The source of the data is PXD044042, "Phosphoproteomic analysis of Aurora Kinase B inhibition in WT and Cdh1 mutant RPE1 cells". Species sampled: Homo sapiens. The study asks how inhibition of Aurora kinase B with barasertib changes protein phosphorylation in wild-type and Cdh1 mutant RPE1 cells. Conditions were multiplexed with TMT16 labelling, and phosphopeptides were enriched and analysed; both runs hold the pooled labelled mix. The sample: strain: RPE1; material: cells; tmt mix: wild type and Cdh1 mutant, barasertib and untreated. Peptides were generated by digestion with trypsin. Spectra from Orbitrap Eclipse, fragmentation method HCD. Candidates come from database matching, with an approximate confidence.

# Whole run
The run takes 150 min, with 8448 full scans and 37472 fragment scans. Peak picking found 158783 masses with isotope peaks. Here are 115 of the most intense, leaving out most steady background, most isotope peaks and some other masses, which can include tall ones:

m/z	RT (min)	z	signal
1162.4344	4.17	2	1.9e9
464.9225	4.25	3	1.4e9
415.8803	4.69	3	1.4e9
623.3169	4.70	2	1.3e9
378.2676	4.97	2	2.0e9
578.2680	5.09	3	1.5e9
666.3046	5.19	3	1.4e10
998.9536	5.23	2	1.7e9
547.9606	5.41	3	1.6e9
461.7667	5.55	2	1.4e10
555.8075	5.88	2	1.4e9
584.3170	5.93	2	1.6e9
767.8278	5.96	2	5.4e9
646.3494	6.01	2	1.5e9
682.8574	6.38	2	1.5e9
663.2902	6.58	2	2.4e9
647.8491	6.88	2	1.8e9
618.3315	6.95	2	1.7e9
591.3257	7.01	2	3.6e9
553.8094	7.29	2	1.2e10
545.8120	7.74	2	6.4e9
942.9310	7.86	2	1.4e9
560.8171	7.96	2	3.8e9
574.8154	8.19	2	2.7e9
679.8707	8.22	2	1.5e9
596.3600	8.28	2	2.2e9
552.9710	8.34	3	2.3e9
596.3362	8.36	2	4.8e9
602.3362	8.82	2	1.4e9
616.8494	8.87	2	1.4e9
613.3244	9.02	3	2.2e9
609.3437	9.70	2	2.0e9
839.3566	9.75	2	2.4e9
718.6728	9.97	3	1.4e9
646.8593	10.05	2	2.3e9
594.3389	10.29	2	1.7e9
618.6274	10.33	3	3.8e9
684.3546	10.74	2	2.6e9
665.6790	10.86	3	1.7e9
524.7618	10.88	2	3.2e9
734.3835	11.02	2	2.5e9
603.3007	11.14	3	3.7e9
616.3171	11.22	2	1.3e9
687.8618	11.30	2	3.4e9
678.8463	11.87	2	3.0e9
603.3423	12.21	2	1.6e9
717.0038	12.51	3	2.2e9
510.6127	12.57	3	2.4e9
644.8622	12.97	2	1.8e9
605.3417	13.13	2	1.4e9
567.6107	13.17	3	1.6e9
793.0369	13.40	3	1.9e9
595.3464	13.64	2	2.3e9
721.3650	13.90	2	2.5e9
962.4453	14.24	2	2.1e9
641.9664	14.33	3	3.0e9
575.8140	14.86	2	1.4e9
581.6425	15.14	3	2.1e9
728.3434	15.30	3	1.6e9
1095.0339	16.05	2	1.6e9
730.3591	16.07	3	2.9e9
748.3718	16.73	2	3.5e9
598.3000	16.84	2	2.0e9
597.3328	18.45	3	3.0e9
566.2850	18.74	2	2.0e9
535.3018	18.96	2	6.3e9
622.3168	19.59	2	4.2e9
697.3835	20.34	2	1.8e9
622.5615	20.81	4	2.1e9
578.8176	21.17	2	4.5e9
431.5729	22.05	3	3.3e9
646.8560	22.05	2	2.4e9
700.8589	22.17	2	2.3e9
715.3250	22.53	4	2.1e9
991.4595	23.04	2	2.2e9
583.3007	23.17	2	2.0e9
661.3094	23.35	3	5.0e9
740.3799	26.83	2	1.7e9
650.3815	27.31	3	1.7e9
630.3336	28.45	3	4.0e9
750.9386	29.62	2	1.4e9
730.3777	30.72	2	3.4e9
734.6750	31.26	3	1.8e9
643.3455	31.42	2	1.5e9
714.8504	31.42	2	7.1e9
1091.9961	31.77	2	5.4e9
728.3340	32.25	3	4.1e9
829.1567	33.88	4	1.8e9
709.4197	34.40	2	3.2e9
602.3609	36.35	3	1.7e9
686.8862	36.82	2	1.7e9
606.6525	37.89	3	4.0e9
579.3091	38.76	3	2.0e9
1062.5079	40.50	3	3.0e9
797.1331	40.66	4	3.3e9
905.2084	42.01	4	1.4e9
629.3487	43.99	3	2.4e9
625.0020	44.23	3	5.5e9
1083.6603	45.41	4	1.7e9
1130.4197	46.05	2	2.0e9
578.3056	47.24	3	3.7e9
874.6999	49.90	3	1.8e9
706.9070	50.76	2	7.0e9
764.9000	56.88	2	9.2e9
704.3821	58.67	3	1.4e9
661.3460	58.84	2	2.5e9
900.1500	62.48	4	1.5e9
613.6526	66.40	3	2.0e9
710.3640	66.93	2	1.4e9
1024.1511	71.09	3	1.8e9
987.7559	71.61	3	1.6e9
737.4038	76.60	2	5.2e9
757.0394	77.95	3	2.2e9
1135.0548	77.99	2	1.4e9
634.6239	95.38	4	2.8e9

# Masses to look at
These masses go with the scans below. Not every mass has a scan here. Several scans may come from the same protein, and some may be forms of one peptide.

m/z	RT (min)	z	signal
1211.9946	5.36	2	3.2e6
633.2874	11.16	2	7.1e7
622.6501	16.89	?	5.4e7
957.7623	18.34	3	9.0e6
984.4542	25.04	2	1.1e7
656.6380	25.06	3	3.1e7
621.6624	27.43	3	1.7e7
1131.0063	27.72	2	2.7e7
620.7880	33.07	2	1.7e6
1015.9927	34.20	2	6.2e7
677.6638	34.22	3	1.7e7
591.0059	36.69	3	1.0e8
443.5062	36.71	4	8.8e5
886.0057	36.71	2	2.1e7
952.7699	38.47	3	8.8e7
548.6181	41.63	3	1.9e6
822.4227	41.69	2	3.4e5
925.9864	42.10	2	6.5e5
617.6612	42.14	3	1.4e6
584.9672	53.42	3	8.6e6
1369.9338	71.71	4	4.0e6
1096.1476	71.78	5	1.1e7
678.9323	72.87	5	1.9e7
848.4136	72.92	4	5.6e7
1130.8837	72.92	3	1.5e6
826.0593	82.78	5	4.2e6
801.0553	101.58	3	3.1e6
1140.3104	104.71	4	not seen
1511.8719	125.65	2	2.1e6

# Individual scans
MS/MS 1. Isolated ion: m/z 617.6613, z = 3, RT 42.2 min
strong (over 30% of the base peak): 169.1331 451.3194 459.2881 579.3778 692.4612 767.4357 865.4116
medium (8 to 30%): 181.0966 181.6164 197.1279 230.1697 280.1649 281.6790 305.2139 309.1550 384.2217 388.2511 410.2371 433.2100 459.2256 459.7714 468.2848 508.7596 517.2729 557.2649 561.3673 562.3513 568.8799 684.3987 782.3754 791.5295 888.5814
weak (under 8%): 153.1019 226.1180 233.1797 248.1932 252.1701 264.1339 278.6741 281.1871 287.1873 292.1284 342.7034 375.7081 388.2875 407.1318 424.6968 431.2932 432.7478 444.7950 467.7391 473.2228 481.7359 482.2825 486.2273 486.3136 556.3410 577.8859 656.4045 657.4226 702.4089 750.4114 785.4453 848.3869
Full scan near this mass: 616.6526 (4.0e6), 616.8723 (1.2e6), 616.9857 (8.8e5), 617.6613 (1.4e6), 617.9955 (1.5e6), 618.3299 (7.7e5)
Possible peptides:
  [TMTpro]-T[Phospho]APQT[Phospho]PVLQK[TMTpro] (near certain, 99%)
Source protein: Myosin light chain kinase, smooth muscle (MYLK, Q15746)
Assignments:
y1 451.3194
y2 579.3778
y3 692.4612
y4 791.5295
y5 888.5814
y5^2 444.7950
b1 486.2273
b2 557.2649
b4 782.3754
y2-H2O 561.3673
y2-NH3 562.3513
y2-NH3^2 281.6790
y6-H3PO4^2 486.3136
b2-H3PO4 459.2881
b3-H3PO4 556.3410
b4-H3PO4 684.3987
b5-H3PO4 865.4116
PV-CO internal 169.1331
PV internal 197.1279
PQ internal 226.1180
PQT[Phospho] internal 407.1318
cleaved tag 305.2139

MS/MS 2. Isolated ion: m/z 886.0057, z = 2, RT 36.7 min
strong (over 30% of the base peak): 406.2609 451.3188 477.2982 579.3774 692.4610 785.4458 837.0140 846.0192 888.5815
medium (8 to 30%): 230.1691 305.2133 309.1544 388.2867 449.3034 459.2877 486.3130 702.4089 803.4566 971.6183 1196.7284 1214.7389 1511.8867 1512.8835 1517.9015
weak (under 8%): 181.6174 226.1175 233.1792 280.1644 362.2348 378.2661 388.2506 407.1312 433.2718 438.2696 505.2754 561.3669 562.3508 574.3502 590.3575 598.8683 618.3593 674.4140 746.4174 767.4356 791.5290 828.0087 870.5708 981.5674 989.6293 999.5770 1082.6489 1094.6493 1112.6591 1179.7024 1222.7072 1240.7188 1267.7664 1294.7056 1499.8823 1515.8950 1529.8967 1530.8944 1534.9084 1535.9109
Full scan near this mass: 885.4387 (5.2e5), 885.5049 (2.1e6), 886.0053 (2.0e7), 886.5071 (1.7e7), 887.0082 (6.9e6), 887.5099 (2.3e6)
Against scan 1, the neutral mass is about 79.97 Da lighter. Shared peaks include scan 1's y1, y2, y3, y4 and y5. Moved by the same mass: scan 1's b1 to 406.2609, b2 to 477.2982, b4 to 702.4089.
Possible peptides:
  [TMTpro]-TAPQT[Phospho]PVLQK[TMTpro] (near certain, 99%)
Source protein: Myosin light chain kinase, smooth muscle (MYLK, Q15746)
Assignments:
y1 451.3188
y2 579.3774
y3 692.4610
y4 791.5290
y5 888.5815
y8 1294.7056
b1 406.2609
b2 477.2982
b3 574.3502
b4 702.4089
y2-H2O 561.3669
y2-NH3 562.3508
y6-H3PO4 971.6183
y6-H3PO4^2 486.3130
y8-H3PO4 1196.7284
y8-H3PO4^2 598.8683
y9-H3PO4 1267.7664
b2-H2O 459.2877
b5-H3PO4 785.4458
b7-H3PO4 981.5674
b8-H3PO4 1094.6493
b9-H3PO4 1222.7072
a1 378.2661
a2 449.3034
a4 674.4140
prec-H3PO4^2 837.0140
PQ internal 226.1175
PQT[Phospho] internal 407.1312
PVLQ internal 438.2696
cleaved tag 305.2133

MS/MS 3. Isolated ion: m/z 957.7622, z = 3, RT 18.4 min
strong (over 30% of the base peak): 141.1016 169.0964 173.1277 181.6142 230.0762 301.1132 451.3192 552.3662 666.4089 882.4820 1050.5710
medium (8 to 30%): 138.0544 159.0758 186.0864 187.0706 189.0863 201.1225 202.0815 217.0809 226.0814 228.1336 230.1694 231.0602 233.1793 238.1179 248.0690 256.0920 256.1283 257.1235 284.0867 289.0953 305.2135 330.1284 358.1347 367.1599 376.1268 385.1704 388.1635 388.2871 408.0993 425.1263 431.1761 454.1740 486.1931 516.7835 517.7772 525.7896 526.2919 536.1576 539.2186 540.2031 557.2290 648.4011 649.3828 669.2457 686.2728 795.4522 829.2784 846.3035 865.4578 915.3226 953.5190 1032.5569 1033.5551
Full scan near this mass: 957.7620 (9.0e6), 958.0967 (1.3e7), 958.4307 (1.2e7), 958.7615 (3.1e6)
Possible peptides:
  NDAGQAEC[Carbamidomethyl]SC[Carbamidomethyl]QVTVDDAPASENTK[TMTpro] (near certain, 99%)
Source protein: Myosin light chain kinase, smooth muscle (MYLK, Q15746)
Assignments:
y1 451.3192
y2 552.3662
y3 666.4089
y4 795.4522
y5 882.4820
y6 953.5190
y7 1050.5710
y7^2 525.7896
b2 230.0762
b3 301.1132
b4 358.1347
b5 486.1931
b6 557.2290
b7 686.2728
b8 846.3035
y3-H2O 648.4011
y3-NH3 649.3828
y5-NH3 865.4578
y7-H2O 1032.5569
y7-NH3 1033.5551
y7-H2O^2 516.7835
b3-NH3 284.0867
b6-H2O 539.2186
b6-NH3 540.2031
b7-NH3 669.2457
b8-NH3 829.2784
b9-H2O 915.3226
a2 202.0815
AP-CO internal 141.1016
AS internal 159.0758
AP internal 169.0964
VT-CO internal 173.1277
GQ internal 186.0864
DA internal 187.0706
SE-CO internal 189.0863
VT internal 201.1225
SE internal 217.0809
QV internal 228.1336
DD internal 231.0602
PAS-H2O internal 238.1179
C[Carbamidomethyl]S internal 248.0690
PAS internal 256.1283
AGQ internal 257.1235
C[Carbamidomethyl]Q internal 289.0953
VDD internal 330.1284
SC[Carbamidomethyl]Q internal 376.1268
PASE internal 385.1704
C[Carbamidomethyl]QV internal 388.1635
C[Carbamidomethyl]SC[Carbamidomethyl] internal 408.0993
TVDD internal 431.1761
C[Carbamidomethyl]SC[Carbamidomethyl]Q internal 536.1576
cleaved tag 305.2135
y7^2 isotope 526.2919

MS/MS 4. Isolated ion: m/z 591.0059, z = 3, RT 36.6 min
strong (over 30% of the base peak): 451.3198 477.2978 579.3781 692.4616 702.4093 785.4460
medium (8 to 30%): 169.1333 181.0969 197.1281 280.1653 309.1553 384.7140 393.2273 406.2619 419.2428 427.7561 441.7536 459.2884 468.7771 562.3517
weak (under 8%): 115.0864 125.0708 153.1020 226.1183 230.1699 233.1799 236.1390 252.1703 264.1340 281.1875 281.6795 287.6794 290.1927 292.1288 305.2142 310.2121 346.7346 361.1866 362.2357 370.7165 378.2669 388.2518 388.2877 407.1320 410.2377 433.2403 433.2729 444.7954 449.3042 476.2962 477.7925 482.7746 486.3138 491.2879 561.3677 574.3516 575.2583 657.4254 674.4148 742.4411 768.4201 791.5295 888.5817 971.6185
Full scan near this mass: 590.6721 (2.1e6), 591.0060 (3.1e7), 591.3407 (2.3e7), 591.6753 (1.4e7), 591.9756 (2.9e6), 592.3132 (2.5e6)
The same neutral mass as scan 2, in a different charge state and at about the same time. Recurring here: scan 2's b2, b3, b4, y1, y2, y3, y4 and y5.
Possible peptides:
  [TMTpro]-TAPQT[Phospho]PVLQK[TMTpro] (near certain, 99%)
Source protein: Myosin light chain kinase, smooth muscle (MYLK, Q15746)
Assignments:
y1 451.3198
y2 579.3781
y2^2 290.1927
y3 692.4616
y3^2 346.7346
y4 791.5295
y5 888.5817
y5^2 444.7954
b1 406.2619
b2 477.2978
b3 574.3516
b4 702.4093
y2-H2O 561.3677
y2-NH3 562.3517
y2-NH3^2 281.6795
y6-H3PO4 971.6185
y6-H3PO4^2 486.3138
b2-H2O 459.2884
b5-H3PO4 785.4460
a1 378.2669
a2 449.3042
a4 674.4148
PV-CO internal 169.1333
PV internal 197.1281
PQ internal 226.1183
PVL internal 310.2121
PQT[Phospho] internal 407.1320
cleaved tag 305.2142

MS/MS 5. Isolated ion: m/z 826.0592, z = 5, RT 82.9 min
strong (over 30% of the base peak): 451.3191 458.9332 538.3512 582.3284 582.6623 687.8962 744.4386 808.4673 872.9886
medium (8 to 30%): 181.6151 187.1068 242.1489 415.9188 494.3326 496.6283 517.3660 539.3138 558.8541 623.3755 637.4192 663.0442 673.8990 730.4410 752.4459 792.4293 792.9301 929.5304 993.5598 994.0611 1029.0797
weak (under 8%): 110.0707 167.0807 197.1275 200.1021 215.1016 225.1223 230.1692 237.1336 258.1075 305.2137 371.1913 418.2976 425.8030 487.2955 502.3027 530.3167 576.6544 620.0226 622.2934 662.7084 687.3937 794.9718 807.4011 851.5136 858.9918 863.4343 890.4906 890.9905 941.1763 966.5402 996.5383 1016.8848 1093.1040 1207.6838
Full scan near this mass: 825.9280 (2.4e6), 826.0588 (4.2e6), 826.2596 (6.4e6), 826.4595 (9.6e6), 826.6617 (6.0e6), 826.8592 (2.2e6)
Possible peptides: not identified

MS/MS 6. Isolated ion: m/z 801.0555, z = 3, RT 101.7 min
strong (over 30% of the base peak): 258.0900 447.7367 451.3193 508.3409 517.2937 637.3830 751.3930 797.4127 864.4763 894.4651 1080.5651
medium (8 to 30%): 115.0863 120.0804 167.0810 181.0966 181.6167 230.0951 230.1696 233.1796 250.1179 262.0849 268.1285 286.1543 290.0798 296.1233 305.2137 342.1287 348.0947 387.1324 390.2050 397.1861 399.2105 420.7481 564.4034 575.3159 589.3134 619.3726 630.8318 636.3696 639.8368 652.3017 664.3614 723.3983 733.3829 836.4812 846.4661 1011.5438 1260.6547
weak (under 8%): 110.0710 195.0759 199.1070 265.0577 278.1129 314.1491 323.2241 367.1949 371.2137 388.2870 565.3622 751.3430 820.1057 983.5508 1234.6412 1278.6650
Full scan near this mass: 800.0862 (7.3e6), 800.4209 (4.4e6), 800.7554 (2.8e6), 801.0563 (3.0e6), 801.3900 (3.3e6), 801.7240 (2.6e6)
Possible peptides:
  [TMTpro]-PDFSLFS[Phospho]PTMPC[Carbamidomethyl]EGK[TMTpro] (near certain, 99%)
Source protein: Mediator of RNA polymerase II transcription subunit 12 (MED12, Q93074)
Assignments:
y1 451.3193
y2 508.3409
y3 637.3830
y4 797.4127
y4^2 399.2105
y5 894.4651
y5^2 447.7367
b2 517.2937
b3 664.3614
b4 751.3930
b5 864.4763
b6 1011.5438
y3-H2O 619.3726
y4-H2O^2 390.2050
b4-H2O 733.3829
b5-H2O 846.4661
b7-H3PO4 1080.5651
b9-H3PO4 1278.6650
a3 636.3696
a4 723.3983
a5 836.4812
a6 983.5508
PT-H2O internal 181.0966
PT internal 199.1070
PC[Carbamidomethyl]-CO internal 230.0951
PC[Carbamidomethyl] internal 258.0900
C[Carbamidomethyl]E-CO internal 262.0849
S[Phospho]P internal 265.0577
C[Carbamidomethyl]E internal 290.0798
PC[Carbamidomethyl]E internal 387.1324
Imm-F 120.0804
cleaved tag 305.2137

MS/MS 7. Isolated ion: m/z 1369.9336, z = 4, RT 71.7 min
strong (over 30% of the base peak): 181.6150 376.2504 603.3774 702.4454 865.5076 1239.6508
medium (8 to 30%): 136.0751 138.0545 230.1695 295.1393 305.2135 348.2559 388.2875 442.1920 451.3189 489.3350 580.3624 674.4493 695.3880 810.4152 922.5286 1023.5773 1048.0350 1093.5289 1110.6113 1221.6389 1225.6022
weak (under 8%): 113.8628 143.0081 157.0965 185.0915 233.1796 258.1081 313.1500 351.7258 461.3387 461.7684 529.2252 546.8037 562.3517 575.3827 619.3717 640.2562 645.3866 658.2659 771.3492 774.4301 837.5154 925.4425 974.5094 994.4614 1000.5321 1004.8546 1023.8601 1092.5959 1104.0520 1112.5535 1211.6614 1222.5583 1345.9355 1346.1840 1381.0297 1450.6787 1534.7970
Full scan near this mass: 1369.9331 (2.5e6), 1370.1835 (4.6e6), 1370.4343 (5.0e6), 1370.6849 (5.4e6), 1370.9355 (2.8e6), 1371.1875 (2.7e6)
Possible peptides:
  [TMTpro]-AINVYGTSEPSQESELTTVGEK[TMTpro]PEEPK[TMTpro]DEVEVS[Phospho]DDDEK[TMTpro] (near certain, 99%)
Source protein: Myosin light chain kinase, smooth muscle (MYLK, Q15746)
Assignments:
y1 451.3189
y2 580.3624
y3 695.3880
y4 810.4152
y5 925.4425
b1 376.2504
b2 489.3350
b3 603.3774
b4 702.4454
b5 865.5076
b6 922.5286
b7 1023.5773
b8 1110.6113
b9 1239.6508
y2-H2O 562.3517
y6-H3PO4 994.4614
y7-H3PO4 1093.5289
y10-H3PO4 1450.6787
y13-H3PO4^2 1048.0350
y14-H3PO4^2 1112.5535
y16-H3PO4^2 1225.6022
b8-H2O 1092.5959
b9-H2O 1221.6389
a1 348.2559
a2 461.3387
a3 575.3827
a4 674.4493
a5 837.5154
a9 1211.6614
VG internal 157.0965
PS internal 185.0915
QE internal 258.1081
PSQ-H2O internal 295.1393
PSQ internal 313.1500
EPSQ internal 442.1920
PSQES internal 529.2252
GEK[TMTpro] internal 619.3717
PK[TMTpro]D internal 645.3866
PSQESE internal 658.2659
EPK[TMTpro]D internal 774.4301
Imm-Y 136.0751
cleaved tag 305.2135

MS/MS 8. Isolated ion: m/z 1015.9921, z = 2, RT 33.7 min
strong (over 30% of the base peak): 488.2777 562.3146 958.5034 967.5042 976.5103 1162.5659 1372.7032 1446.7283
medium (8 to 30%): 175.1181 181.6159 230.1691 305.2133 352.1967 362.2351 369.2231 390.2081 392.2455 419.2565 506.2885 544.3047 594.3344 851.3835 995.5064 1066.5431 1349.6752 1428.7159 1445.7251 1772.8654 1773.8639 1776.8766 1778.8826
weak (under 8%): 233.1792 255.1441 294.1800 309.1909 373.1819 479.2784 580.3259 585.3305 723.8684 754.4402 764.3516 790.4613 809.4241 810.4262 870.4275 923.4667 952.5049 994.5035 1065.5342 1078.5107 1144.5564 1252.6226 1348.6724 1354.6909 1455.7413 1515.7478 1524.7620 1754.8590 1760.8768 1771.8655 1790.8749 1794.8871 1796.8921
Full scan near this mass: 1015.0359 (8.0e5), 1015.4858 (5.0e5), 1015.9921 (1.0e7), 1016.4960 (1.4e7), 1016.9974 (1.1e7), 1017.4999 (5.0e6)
Possible peptides:
  [TMTpro]-GGS[Phospho]PPWAANSQPQPPR (near certain, 99%)
Source protein: Myosin light chain kinase, smooth muscle (MYLK, Q15746)
Assignments:
y1 175.1181
y3 369.2231
y5 594.3344
y7 809.4241
y8 923.4667
y9 994.5035
y10 1065.5342
y12 1348.6724
y13 1445.7251
b1 362.2351
b2 419.2565
y2-NH3 255.1441
y3-NH3 352.1967
b3-H3PO4 488.2777
b4-H3PO4 585.3305
cleaved tag 305.2133
y7 isotope 810.4262
y9 isotope 995.5064

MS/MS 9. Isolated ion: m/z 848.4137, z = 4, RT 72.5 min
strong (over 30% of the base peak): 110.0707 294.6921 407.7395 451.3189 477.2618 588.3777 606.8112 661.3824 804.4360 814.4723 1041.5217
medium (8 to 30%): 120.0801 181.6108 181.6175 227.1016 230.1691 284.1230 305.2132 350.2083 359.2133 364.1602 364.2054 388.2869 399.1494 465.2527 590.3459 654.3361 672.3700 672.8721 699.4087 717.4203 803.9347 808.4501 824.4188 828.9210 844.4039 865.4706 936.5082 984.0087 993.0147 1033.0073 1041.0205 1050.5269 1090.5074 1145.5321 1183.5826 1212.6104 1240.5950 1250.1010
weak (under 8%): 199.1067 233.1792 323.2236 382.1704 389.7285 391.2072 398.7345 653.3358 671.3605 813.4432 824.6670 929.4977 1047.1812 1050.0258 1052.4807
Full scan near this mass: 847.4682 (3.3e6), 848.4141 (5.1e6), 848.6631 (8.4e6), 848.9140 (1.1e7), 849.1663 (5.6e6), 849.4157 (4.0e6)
Possible peptides:
  [TMTpro]-GDLAFGAPGPRPPS[Phospho]PFDDPADDPEHK[TMTpro] (near certain, 99%)
Source protein: Mediator of RNA polymerase II transcription subunit 12 (MED12, Q93074)
Assignments:
y1 451.3189
y2 588.3777
y2^2 294.6921
y3 717.4203
y3^2 359.2133
y4 814.4723
y4^2 407.7395
y5 929.4977
y5^2 465.2527
y8 1212.6104
y8^2 606.8112
b2 477.2618
b3 590.3459
b4 661.3824
b5 808.4501
b6 865.4706
b7 936.5082
b11^2 672.3700
y3-H2O 699.4087
y3-H2O^2 350.2083
y4-H2O^2 398.7345
b14-H3PO4^2 803.9347
b14-NH3^2 844.4039
b18-H3PO4^2 1041.0205
PE-CO internal 199.1067
PE internal 227.1016
DPA internal 284.1230
PEH internal 364.1602
DDPA internal 399.1494
Imm-H 110.0707
Imm-F 120.0801
cleaved tag 305.2132
b11^2 isotope 672.8721
b14-H3PO4^2 isotope 804.4360

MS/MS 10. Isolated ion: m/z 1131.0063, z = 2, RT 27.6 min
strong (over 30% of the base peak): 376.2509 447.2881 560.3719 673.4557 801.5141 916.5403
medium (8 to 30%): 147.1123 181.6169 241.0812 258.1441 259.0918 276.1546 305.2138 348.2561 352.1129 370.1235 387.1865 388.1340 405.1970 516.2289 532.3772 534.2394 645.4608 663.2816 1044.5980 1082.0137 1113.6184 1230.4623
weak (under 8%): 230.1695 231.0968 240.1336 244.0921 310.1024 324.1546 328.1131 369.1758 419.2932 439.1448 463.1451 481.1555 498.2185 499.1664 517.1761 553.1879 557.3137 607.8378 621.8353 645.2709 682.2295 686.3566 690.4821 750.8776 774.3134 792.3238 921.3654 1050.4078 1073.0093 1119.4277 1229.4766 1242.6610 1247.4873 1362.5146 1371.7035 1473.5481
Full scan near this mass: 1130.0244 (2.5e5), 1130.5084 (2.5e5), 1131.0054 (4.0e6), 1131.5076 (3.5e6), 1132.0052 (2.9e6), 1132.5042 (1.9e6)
Possible peptides: unknown

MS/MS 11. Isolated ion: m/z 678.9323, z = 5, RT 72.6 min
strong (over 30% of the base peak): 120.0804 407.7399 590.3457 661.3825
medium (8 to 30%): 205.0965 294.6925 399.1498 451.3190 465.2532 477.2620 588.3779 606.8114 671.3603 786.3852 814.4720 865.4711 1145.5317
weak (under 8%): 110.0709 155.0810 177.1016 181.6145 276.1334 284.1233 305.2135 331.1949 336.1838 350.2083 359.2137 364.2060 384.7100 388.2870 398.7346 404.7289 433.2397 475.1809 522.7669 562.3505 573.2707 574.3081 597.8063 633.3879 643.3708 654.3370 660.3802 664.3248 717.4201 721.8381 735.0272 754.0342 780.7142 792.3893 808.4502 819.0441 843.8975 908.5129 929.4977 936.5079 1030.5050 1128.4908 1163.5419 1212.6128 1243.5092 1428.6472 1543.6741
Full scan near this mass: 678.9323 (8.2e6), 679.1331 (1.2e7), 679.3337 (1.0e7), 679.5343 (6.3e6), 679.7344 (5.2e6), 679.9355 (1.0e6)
The same neutral mass as scan 9, at another charge and at about the same time. Shared peaks include scan 9's y3, y3^2, y4, y4^2, y5, y5^2, y8 and y8^2.
Possible peptides:
  [TMTpro]-GDLAFGAPGPRPPS[Phospho]PFDDPADDPEHK[TMTpro] (near certain, 99%)
Source protein: Mediator of RNA polymerase II transcription subunit 12 (MED12, Q93074)
Assignments:
y1 451.3190
y2 588.3779
y2^2 294.6925
y3 717.4201
y3^2 359.2137
y4 814.4720
y4^2 407.7399
y5 929.4977
y5^2 465.2532
y6^2 522.7669
y8 1212.6128
y8^2 606.8114
y9^2 664.3248
y10^2 721.8381
y12^2 843.8975
y19^3 819.0441
b2 477.2620
b3 590.3457
b4 661.3825
b5 808.4502
b6 865.4711
b7 936.5079
y3-H2O^2 350.2083
y4-H2O^2 398.7346
y8-H2O^2 597.8063
b4-H2O 643.3708
a3 562.3505
a4 633.3879
a7 908.5129
PG internal 155.0810
FG-CO internal 177.1016
FG internal 205.0965
AFG internal 276.1334
DPA internal 284.1233
DDPA internal 399.1498
PFDD internal 475.1809
Imm-H 110.0709
Imm-F 120.0804
cleaved tag 305.2135

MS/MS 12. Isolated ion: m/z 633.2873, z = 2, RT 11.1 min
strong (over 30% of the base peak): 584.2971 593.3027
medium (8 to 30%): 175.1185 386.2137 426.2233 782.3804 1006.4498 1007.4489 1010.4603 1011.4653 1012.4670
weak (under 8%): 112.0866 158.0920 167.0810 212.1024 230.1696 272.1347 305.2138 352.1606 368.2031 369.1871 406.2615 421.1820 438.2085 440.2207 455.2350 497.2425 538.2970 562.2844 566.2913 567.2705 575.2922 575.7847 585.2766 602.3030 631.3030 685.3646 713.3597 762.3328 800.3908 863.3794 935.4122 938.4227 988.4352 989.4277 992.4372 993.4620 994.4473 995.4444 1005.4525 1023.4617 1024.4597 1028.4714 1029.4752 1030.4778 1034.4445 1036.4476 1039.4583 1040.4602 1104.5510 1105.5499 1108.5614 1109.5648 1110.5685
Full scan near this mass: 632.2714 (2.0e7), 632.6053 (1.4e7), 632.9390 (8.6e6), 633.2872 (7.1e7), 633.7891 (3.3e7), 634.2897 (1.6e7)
Possible peptides:
  [TMTpro]-TC[Carbamidomethyl]FS[Phospho]PNR (near certain, 99%)
Source protein: Eukaryotic translation initiation factor 3 subunit F (EIF3F, O00303)
Assignments:
y1 175.1185
y3 386.2137
b1 406.2615
b2 566.2913
b3 713.3597
y1-NH3 158.0920
y2-NH3 272.1347
y3-H2O 368.2031
y3-NH3 369.1871
y4-H3PO4 455.2350
y5-H3PO4 602.3030
y6-H3PO4 762.3328
b4-H3PO4 782.3804
a2 538.2970
a3 685.3646
prec-H3PO4^2 584.2971
PN internal 212.1024
Imm-R-NH3 112.0866
cleaved tag 305.2138

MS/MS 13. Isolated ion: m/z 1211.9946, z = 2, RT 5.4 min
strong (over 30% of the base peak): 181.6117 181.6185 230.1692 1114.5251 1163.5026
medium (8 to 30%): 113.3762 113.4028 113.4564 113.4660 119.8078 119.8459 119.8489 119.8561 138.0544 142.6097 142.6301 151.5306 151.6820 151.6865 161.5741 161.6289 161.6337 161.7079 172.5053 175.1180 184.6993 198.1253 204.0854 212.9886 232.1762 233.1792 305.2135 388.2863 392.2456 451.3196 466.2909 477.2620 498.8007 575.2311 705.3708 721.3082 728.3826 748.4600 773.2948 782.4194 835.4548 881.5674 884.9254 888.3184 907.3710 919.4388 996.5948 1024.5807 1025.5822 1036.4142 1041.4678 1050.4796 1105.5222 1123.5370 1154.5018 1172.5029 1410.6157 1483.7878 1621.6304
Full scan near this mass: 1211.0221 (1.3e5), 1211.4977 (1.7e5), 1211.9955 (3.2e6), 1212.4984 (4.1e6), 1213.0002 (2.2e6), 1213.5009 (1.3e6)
Possible peptides:
  [TMTpro]-GDVEGS[Phospho]QSQDEGEGSGESER (likely, 65%)
  [TMTpro]-GDVEGSQS[Phospho]QDEGEGSGESER (long shot, 25%)
Source protein: Structural maintenance of chromosomes protein 3 (SMC3, Q9UQE7)
Assignments, taking the likeliest candidate:
y1 175.1180
y7 721.3082
y9 907.3710
y10 1036.4142
b2 477.2620
b4 705.3708
cleaved tag 305.2135

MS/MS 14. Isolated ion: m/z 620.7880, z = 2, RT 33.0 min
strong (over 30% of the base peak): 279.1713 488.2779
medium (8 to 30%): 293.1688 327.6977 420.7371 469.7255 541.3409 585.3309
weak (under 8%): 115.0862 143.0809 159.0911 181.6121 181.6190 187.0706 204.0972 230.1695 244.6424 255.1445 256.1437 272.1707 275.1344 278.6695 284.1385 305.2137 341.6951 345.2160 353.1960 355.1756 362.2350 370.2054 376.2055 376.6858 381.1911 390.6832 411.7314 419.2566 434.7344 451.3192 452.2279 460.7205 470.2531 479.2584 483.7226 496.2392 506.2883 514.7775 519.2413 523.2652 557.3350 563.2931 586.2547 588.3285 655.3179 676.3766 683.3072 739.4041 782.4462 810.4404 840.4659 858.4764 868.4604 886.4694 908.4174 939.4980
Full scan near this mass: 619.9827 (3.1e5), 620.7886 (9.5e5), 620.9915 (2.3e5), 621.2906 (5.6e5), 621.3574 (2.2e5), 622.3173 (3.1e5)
Relative to scan 8, this peptide measures about 790.41 Da lighter. The peaks in common include that scan's b1 and b2. Moved by the same mass: that scan's y9 to 204.0972 (y2 here), y10 to 275.1344 (y3 here), y13 to 655.3179 (y6 here).
Possible peptides:
  [TMTpro]-GGS[Phospho]PPWAAN (near certain, 99%)
Source protein: Myosin light chain kinase, smooth muscle (MYLK, Q15746)
Assignments:
y2 204.0972
y3 275.1344
y6 655.3179
b1 362.2350
b2 419.2566
b3 586.2547
b4 683.3072
y2-NH3 187.0706
b3-H3PO4 488.2779
b4-H3PO4 585.3309
b6-H3PO4 868.4604
b7-H3PO4 939.4980
PWA internal 355.1756
PPW internal 381.1911
PPWA internal 452.2279
PPWAA internal 523.2652
Imm-W 159.0911
cleaved tag 305.2137

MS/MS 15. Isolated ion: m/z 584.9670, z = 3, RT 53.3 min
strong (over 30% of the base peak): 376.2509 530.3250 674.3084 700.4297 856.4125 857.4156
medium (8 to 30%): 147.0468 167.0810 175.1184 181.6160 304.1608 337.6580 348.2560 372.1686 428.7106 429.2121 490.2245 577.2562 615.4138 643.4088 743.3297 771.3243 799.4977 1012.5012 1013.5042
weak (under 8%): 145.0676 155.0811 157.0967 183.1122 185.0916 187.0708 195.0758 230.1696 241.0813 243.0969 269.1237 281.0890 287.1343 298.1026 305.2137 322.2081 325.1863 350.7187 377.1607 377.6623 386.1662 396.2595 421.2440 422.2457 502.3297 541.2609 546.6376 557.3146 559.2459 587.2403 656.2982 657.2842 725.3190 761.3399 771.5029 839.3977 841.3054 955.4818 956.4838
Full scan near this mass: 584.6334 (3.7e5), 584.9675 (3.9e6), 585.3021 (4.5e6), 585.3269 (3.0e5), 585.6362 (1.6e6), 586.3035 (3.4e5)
Possible peptides:
  [TMTpro]-APGLGVLS[Phospho]PSGEER (near certain, 99%)
Source protein: Myosin light chain kinase, smooth muscle (MYLK, Q15746)
Assignments:
y1 175.1184
y2 304.1608
y4 490.2245
y5 577.2562
y6 674.3084
y6^2 337.6580
y7 841.3054
b1 376.2509
b3 530.3250
b4 643.4088
b5 700.4297
b6 799.4977
y2-NH3 287.1343
y5-H2O 559.2459
y6-H2O 656.2982
y6-NH3 657.2842
y7-H3PO4 743.3297
y7-H3PO4^2 372.1686
y8-H3PO4 856.4125
y8-H3PO4^2 428.7106
y9-H3PO4 955.4818
y10-H3PO4 1012.5012
a1 348.2560
a3 502.3297
a4 615.4138
a6 771.5029
PG internal 155.0811
GV internal 157.0967
PS-H2O internal 167.0810
PS internal 185.0916
GE internal 187.0708
LS[Phospho] internal 281.0890
PGLG internal 325.1863
cleaved tag 305.2137

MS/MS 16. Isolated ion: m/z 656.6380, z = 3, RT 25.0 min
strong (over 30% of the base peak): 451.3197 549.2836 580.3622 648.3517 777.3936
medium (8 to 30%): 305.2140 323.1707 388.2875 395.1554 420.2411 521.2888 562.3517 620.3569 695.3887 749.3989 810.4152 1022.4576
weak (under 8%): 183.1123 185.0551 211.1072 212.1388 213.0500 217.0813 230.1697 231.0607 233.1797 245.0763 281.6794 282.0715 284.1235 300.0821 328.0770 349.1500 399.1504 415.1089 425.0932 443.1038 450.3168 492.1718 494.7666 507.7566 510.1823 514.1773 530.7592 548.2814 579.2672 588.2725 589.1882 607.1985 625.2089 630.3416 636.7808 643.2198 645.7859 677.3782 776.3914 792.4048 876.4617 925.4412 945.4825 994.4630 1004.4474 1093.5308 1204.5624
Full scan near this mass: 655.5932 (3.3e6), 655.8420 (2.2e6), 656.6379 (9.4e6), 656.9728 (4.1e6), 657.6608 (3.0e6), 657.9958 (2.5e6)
Against scan 7, this peptide measures about 3508.81 Da lighter. The peaks in common include that scan's y1, y2, y3, y4 and y5.
Possible peptides:
  [TMTpro]-DEVEVS[Phospho]DDDEK[TMTpro] (near certain, 99%)
Source protein: Myosin light chain kinase, smooth muscle (MYLK, Q15746)
Assignments:
y1 451.3197
y2 580.3622
y3 695.3887
y4 810.4152
y5 925.4412
b1 420.2411
b2 549.2836
b3 648.3517
b4 777.3936
b5 876.4617
y2-H2O 562.3517
y2-H2O^2 281.6794
y3-H2O 677.3782
y4-H2O 792.4048
y6-H3PO4 994.4630
y7-H3PO4 1093.5308
b3-H2O 630.3416
b6-H3PO4 945.4825
a2 521.2888
a3 620.3569
a4 749.3989
DE-CO internal 217.0813
DD internal 231.0607
DE internal 245.0763
cleaved tag 305.2140

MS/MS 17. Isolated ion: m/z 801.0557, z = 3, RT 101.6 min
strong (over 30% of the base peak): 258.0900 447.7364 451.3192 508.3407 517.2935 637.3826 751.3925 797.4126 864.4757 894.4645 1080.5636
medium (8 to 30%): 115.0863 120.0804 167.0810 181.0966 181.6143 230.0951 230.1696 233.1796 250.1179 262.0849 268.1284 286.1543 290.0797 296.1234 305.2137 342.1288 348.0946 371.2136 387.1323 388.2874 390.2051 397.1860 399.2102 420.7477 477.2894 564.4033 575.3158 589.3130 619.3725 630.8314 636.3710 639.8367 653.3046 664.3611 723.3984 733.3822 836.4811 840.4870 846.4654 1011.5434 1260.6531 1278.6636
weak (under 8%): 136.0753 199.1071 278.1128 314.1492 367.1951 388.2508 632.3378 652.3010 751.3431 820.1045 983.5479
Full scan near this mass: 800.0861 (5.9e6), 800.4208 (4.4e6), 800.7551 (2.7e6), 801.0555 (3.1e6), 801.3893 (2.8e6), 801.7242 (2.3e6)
Same precursor as scan 6 and at about the same time. The peaks in common include that scan's b6, y1, y2, y3, y4, y4^2, y5 and y5^2.
Possible peptides:
  [TMTpro]-PDFSLFS[Phospho]PTMPC[Carbamidomethyl]EGK[TMTpro] (near certain, 99%)
Source protein: Mediator of RNA polymerase II transcription subunit 12 (MED12, Q93074)
Assignments:
y1 451.3192
y2 508.3407
y3 637.3826
y4 797.4126
y4^2 399.2102
y5 894.4645
y5^2 447.7364
b2 517.2935
b3 664.3611
b4 751.3925
b5 864.4757
b6 1011.5434
y3-H2O 619.3725
y4-H2O^2 390.2051
b4-H2O 733.3822
b5-H2O 846.4654
b7-H3PO4 1080.5636
b9-H3PO4 1278.6636
a3 636.3710
a4 723.3984
a5 836.4811
a6 983.5479
PT-H2O internal 181.0966
PT internal 199.1071
PC[Carbamidomethyl]-CO internal 230.0951
PC[Carbamidomethyl] internal 258.0900
C[Carbamidomethyl]E-CO internal 262.0849
C[Carbamidomethyl]E internal 290.0797
PC[Carbamidomethyl]E internal 387.1323
Imm-F 120.0804
cleaved tag 305.2137

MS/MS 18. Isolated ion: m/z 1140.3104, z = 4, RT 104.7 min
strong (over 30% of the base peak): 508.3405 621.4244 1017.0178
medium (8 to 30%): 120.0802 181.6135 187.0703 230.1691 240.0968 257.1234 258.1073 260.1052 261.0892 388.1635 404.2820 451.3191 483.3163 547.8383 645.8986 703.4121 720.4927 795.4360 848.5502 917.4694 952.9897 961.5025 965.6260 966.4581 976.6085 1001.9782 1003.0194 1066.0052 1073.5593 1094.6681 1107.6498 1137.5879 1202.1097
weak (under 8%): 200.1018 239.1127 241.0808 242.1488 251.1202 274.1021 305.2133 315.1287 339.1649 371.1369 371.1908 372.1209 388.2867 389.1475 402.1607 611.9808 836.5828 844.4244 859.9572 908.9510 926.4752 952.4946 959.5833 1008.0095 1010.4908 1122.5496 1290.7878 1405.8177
Possible peptides:
  [TMTpro]-VK[TMTpro]EEPVDS[Phospho]DEDAQIQEMESGEQAAFMQQVIGK[TMTpro] (near certain, 99%)
Source protein: Isoform 3 of Histone deacetylase 9 (HDAC9, Q9UKV0-3) (or a close relative)
Assignments:
y1 451.3191
y2 508.3405
y3 621.4244
y4 720.4927
y5 848.5502
y6 976.6085
y7 1107.6498
b1 404.2820
b2 836.5828
b3 965.6260
b3^2 483.3163
b4 1094.6681
b4^2 547.8383
b6 1290.7878
b6^2 645.8986
b7 1405.8177
b7^2 703.4121
b9^2 844.4244
b10^2 908.9510
b11^2 966.4581
b12^2 1001.9782
b13^2 1066.0052
b14^2 1122.5496
y6-NH3 959.5833
b9-H3PO4^2 795.4360
b10-H3PO4^2 859.9572
b11-H3PO4^2 917.4694
b12-H3PO4^2 952.9897
b13-H3PO4^2 1017.0178
b14-H3PO4^2 1073.5593
b15-H3PO4^2 1137.5879
b16-H3PO4^2 1202.1097
DA internal 187.0703
AQ internal 200.1018
QE-H2O internal 240.0968
QI internal 242.1488
QQ internal 257.1234
QE internal 258.1073
MQ internal 260.1052
EM internal 261.0892
ESG internal 274.1021
DAQ internal 315.1287
QEM-H2O internal 371.1369
IQE internal 371.1908
MQQ internal 388.1635
QEM internal 389.1475
SGEQ internal 402.1607
Imm-F 120.0802
cleaved tag 305.2133

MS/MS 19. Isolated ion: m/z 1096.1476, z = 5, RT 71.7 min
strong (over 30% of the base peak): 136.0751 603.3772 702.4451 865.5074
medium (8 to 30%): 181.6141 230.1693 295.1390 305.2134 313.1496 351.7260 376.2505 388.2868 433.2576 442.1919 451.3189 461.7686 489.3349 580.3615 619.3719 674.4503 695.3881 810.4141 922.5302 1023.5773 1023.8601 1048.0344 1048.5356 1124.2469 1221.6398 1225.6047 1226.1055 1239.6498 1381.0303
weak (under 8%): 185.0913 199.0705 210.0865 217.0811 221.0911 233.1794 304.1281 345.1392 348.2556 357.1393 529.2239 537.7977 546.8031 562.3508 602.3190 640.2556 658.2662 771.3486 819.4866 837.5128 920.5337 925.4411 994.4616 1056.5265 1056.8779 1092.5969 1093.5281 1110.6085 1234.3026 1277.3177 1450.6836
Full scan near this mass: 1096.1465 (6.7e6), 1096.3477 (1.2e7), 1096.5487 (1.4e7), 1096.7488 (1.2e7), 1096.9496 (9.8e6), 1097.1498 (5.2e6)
The same neutral mass as scan 7, in a different charge state and at about the same time. Recurring here: scan 7's b7, b8, b9, y1, y2, y3, y4 and y5.
Possible peptides:
  [TMTpro]-AINVYGTSEPSQESELTTVGEK[TMTpro]PEEPK[TMTpro]DEVEVS[Phospho]DDDEK[TMTpro] (near certain, 99%)
Source protein: Myosin light chain kinase, smooth muscle (MYLK, Q15746)
Assignments:
y1 451.3189
y2 580.3615
y3 695.3881
y4 810.4141
y5 925.4411
b1 376.2505
b2 489.3349
b3 603.3772
b4 702.4451
b5 865.5074
b6 922.5302
b7 1023.5773
b8 1110.6085
b9 1239.6498
y2-H2O 562.3508
y6-H3PO4 994.4616
y7-H3PO4 1093.5281
y10-H3PO4 1450.6836
y13-H3PO4^2 1048.0344
y16-H3PO4^2 1225.6047
b8-H2O 1092.5969
b9-H2O 1221.6398
a1 348.2556
a4 674.4503
a5 837.5128
PS internal 185.0913
SE-H2O internal 199.0705
SE internal 217.0811
YG internal 221.0911
PSQ-H2O internal 295.1390
PSQ internal 313.1496
SQE internal 345.1392
EPSQ internal 442.1919
PSQES internal 529.2239
GEK[TMTpro] internal 619.3719
PSQESE internal 658.2662
Imm-Y 136.0751
cleaved tag 305.2134
y13-H3PO4^2 isotope 1048.5356
y16-H3PO4^2 isotope 1226.1055

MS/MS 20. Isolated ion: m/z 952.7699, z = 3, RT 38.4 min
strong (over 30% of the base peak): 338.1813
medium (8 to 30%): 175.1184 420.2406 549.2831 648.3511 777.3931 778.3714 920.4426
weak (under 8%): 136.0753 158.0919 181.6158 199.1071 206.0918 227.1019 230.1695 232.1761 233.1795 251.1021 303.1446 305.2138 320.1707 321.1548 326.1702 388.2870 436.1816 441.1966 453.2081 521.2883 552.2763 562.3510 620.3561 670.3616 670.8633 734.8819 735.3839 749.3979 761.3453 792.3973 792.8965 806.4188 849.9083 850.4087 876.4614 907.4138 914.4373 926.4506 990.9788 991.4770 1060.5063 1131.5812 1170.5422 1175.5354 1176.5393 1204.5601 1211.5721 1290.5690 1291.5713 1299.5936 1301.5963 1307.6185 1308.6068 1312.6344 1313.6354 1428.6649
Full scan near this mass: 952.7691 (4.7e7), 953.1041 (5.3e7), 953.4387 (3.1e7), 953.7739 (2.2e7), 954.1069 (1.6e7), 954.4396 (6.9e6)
Against scan 16, the neutral mass is about 888.40 Da heavier. Shared peaks include that scan's b1, b2, b3, b4 and b5.
Possible peptides:
  [TMTpro]-DEVEVS[Phospho]DDDEK[TMTpro]EPEVDYR (near certain, 99%)
Source protein: Myosin light chain kinase, smooth muscle (MYLK, Q15746)
Assignments:
y1 175.1184
y2 338.1813
y3 453.2081
y4 552.2763
y6 778.3714
y7 907.4138
y8^2 670.3616
y9^2 734.8819
y10^2 792.3973
y11^2 849.9083
b1 420.2406
b2 549.2831
b3 648.3511
b4 777.3931
b5 876.4614
y1-NH3 158.0919
y2-H2O 320.1707
y2-NH3 321.1548
y3-NH3 436.1816
y6-NH3 761.3453
b7-H3PO4 1060.5063
b8-H3PO4 1175.5354
b9-H3PO4 1290.5690
b11-H3PO4^2 926.4506
b12-H3PO4^2 990.9788
a2 521.2883
a3 620.3561
a4 749.3979
EP-CO internal 199.1071
EP internal 227.1019
PEV internal 326.1702
PEVD internal 441.1966
EK[TMTpro] internal 562.3510
DEK[TMTpro]E internal 806.4188
Imm-Y 136.0753
cleaved tag 305.2138
y8^2 isotope 670.8633
y9^2 isotope 735.3839
y10^2 isotope 792.8965
y11^2 isotope 850.4087
b8-H3PO4 isotope 1176.5393
b9-H3PO4 isotope 1291.5713

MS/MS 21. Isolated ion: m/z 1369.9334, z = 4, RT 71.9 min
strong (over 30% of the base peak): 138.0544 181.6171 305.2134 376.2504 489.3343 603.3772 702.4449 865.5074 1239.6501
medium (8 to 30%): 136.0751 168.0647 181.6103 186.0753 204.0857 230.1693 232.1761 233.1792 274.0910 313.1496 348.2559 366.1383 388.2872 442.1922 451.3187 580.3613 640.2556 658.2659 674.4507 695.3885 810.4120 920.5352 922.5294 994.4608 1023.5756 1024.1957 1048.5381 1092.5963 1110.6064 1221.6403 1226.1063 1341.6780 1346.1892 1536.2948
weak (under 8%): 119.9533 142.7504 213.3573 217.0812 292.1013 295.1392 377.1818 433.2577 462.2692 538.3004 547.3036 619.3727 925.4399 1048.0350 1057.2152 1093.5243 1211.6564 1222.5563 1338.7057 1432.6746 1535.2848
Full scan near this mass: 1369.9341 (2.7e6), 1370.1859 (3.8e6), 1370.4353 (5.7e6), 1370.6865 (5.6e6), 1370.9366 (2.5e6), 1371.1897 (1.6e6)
Same precursor as scan 7 and at about the same time. Recurring here: scan 7's b7, b8, b9, y1, y2, y3, y4 and y5.
Possible peptides:
  [TMTpro]-AINVYGTSEPSQESELTTVGEK[TMTpro]PEEPK[TMTpro]DEVEVS[Phospho]DDDEK[TMTpro] (very likely, 90%)
Source protein: Myosin light chain kinase, smooth muscle (MYLK, Q15746)
Assignments:
y1 451.3187
y2 580.3613
y3 695.3885
y4 810.4120
y5 925.4399
b1 376.2504
b2 489.3343
b3 603.3772
b4 702.4449
b5 865.5074
b6 922.5294
b7 1023.5756
b8 1110.6064
b9 1239.6501
y6-H3PO4 994.4608
y7-H3PO4 1093.5243
y13-H3PO4^2 1048.0350
b8-H2O 1092.5963
b9-H2O 1221.6403
a1 348.2559
a4 674.4507
a9 1211.6564
SE internal 217.0812
PSQ-H2O internal 295.1392
PSQ internal 313.1496
NVY internal 377.1818
EPSQ internal 442.1922
GEK[TMTpro] internal 619.3727
PSQESE internal 658.2659
Imm-Y 136.0751
cleaved tag 305.2134
y13-H3PO4^2 isotope 1048.5381

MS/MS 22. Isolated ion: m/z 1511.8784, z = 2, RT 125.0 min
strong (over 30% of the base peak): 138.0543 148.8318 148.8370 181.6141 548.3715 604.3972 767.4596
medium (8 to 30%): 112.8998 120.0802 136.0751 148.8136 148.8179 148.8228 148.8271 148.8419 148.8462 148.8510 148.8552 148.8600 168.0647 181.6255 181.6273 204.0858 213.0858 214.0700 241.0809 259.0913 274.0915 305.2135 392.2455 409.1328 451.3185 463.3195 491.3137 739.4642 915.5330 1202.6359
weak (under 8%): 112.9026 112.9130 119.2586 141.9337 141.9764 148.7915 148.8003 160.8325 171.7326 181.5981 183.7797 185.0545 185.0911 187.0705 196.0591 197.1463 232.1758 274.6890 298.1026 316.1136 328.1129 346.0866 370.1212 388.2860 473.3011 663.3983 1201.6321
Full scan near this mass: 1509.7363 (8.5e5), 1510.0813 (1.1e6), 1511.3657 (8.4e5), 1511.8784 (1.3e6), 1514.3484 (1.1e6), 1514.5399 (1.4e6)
Possible peptides: no peptide assigned

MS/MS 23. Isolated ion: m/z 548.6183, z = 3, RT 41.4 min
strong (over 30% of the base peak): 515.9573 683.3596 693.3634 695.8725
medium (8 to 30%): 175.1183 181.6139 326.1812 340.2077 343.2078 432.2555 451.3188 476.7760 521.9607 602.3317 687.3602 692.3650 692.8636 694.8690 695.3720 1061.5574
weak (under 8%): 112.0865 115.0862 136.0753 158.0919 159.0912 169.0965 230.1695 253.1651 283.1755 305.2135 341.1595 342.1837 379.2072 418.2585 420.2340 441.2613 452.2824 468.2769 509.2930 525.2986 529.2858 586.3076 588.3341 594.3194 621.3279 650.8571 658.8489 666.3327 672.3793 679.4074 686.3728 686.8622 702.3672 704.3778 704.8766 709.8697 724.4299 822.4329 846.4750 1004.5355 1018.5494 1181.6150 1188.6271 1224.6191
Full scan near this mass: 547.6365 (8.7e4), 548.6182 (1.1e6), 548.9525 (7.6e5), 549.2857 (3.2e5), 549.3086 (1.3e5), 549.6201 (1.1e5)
Possible peptides:
  [TMTpro]-YGS[Phospho]LRPGWPAR (near certain, 99%)
Source protein: Myosin light chain kinase, smooth muscle (MYLK, Q15746)
Assignments:
y1 175.1183
y3 343.2078
y4 529.2858
y5 586.3076
y6 683.3596
y6^2 342.1837
y7^2 420.2340
y8^2 476.7760
b1 468.2769
b2 525.2986
y1-NH3 158.0919
y3-NH3 326.1812
y6-NH3 666.3327
y7-NH3 822.4329
b3-H3PO4 594.3194
b5-H3PO4^2 432.2555
b7-H3PO4^2 509.2930
b8-H3PO4^2 602.3317
b9-H3PO4^2 650.8571
b10-H3PO4^2 686.3728
prec-H3PO4^3 515.9573
PA internal 169.0965
PGW internal 341.1595
Imm-R-NH3 112.0865
Imm-Y 136.0753
Imm-W 159.0912
cleaved tag 305.2135

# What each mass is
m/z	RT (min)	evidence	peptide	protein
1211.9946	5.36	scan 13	[TMTpro]-GDVEGS[Phospho]QSQDEGEGSGESER (site uncertain)	SMC3
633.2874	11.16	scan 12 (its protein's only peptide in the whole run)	[TMTpro]-TC[Carbamidomethyl]FS[Phospho]PNR	EIF3F (rests on one peptide)
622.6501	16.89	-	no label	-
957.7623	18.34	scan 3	NDAGQAEC[Carbamidomethyl]SC[Carbamidomethyl]QVTVDDAPASENTK[TMTpro]	MYLK
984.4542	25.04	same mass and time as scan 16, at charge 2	[TMTpro]-DEVEVS[Phospho]DDDEK[TMTpro]	MYLK
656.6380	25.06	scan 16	[TMTpro]-DEVEVS[Phospho]DDDEK[TMTpro]	MYLK
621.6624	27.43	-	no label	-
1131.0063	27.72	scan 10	no label	-
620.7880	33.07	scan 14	[TMTpro]-GGS[Phospho]PPWAAN	MYLK
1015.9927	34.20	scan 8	[TMTpro]-GGS[Phospho]PPWAANSQPQPPR	MYLK
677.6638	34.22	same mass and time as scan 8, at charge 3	[TMTpro]-GGS[Phospho]PPWAANSQPQPPR	MYLK
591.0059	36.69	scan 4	[TMTpro]-TAPQT[Phospho]PVLQK[TMTpro]	MYLK
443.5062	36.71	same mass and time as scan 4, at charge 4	[TMTpro]-TAPQT[Phospho]PVLQK[TMTpro]	MYLK
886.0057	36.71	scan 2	[TMTpro]-TAPQT[Phospho]PVLQK[TMTpro]	MYLK
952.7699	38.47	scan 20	[TMTpro]-DEVEVS[Phospho]DDDEK[TMTpro]EPEVDYR	MYLK
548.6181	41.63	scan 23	[TMTpro]-YGS[Phospho]LRPGWPAR	MYLK
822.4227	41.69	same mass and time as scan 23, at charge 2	[TMTpro]-YGS[Phospho]LRPGWPAR	MYLK
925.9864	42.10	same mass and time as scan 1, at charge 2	[TMTpro]-T[Phospho]APQT[Phospho]PVLQK[TMTpro]	MYLK
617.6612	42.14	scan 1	[TMTpro]-T[Phospho]APQT[Phospho]PVLQK[TMTpro]	MYLK
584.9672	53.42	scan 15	[TMTpro]-APGLGVLS[Phospho]PSGEER	MYLK
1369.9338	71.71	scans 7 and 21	[TMTpro]-AINVYGTSEPSQESELTTVGEK[TMTpro]PEEPK[TMTpro]DEVEVS[Phospho]DDDEK[TMTpro]	MYLK
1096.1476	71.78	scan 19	[TMTpro]-AINVYGTSEPSQESELTTVGEK[TMTpro]PEEPK[TMTpro]DEVEVS[Phospho]DDDEK[TMTpro]	MYLK
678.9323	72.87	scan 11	[TMTpro]-GDLAFGAPGPRPPS[Phospho]PFDDPADDPEHK[TMTpro]	MED12
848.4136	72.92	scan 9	[TMTpro]-GDLAFGAPGPRPPS[Phospho]PFDDPADDPEHK[TMTpro]	MED12
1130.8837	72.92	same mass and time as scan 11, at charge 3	[TMTpro]-GDLAFGAPGPRPPS[Phospho]PFDDPADDPEHK[TMTpro]	MED12
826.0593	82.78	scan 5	no label	-
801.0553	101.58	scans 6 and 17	[TMTpro]-PDFSLFS[Phospho]PTMPC[Carbamidomethyl]EGK[TMTpro]	MED12
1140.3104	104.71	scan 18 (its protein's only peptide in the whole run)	[TMTpro]-VK[TMTpro]EEPVDS[Phospho]DEDAQIQEMESGEQAAFMQQVIGK[TMTpro]	HDAC9 (or a close relative) (rests on one peptide)
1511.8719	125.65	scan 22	no label	-

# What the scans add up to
- Scans 1, 2, 3, 4, 7, 8, 14, 15, 16, 19, 20, 21 and 23: 9 peptides of Myosin light chain kinase, smooth muscle (MYLK, Q15746). These scans cover residues 303-318, 331-340, 358-371, 846-856, 1174-1197 and 1406-1450 of its 1914 residues.
- Scans 6, 9, 11 and 17: 2 peptides of Mediator of RNA polymerase II transcription subunit 12 (MED12, Q93074). These scans cover residues 622-647 and 682-696 of its 2177 residues.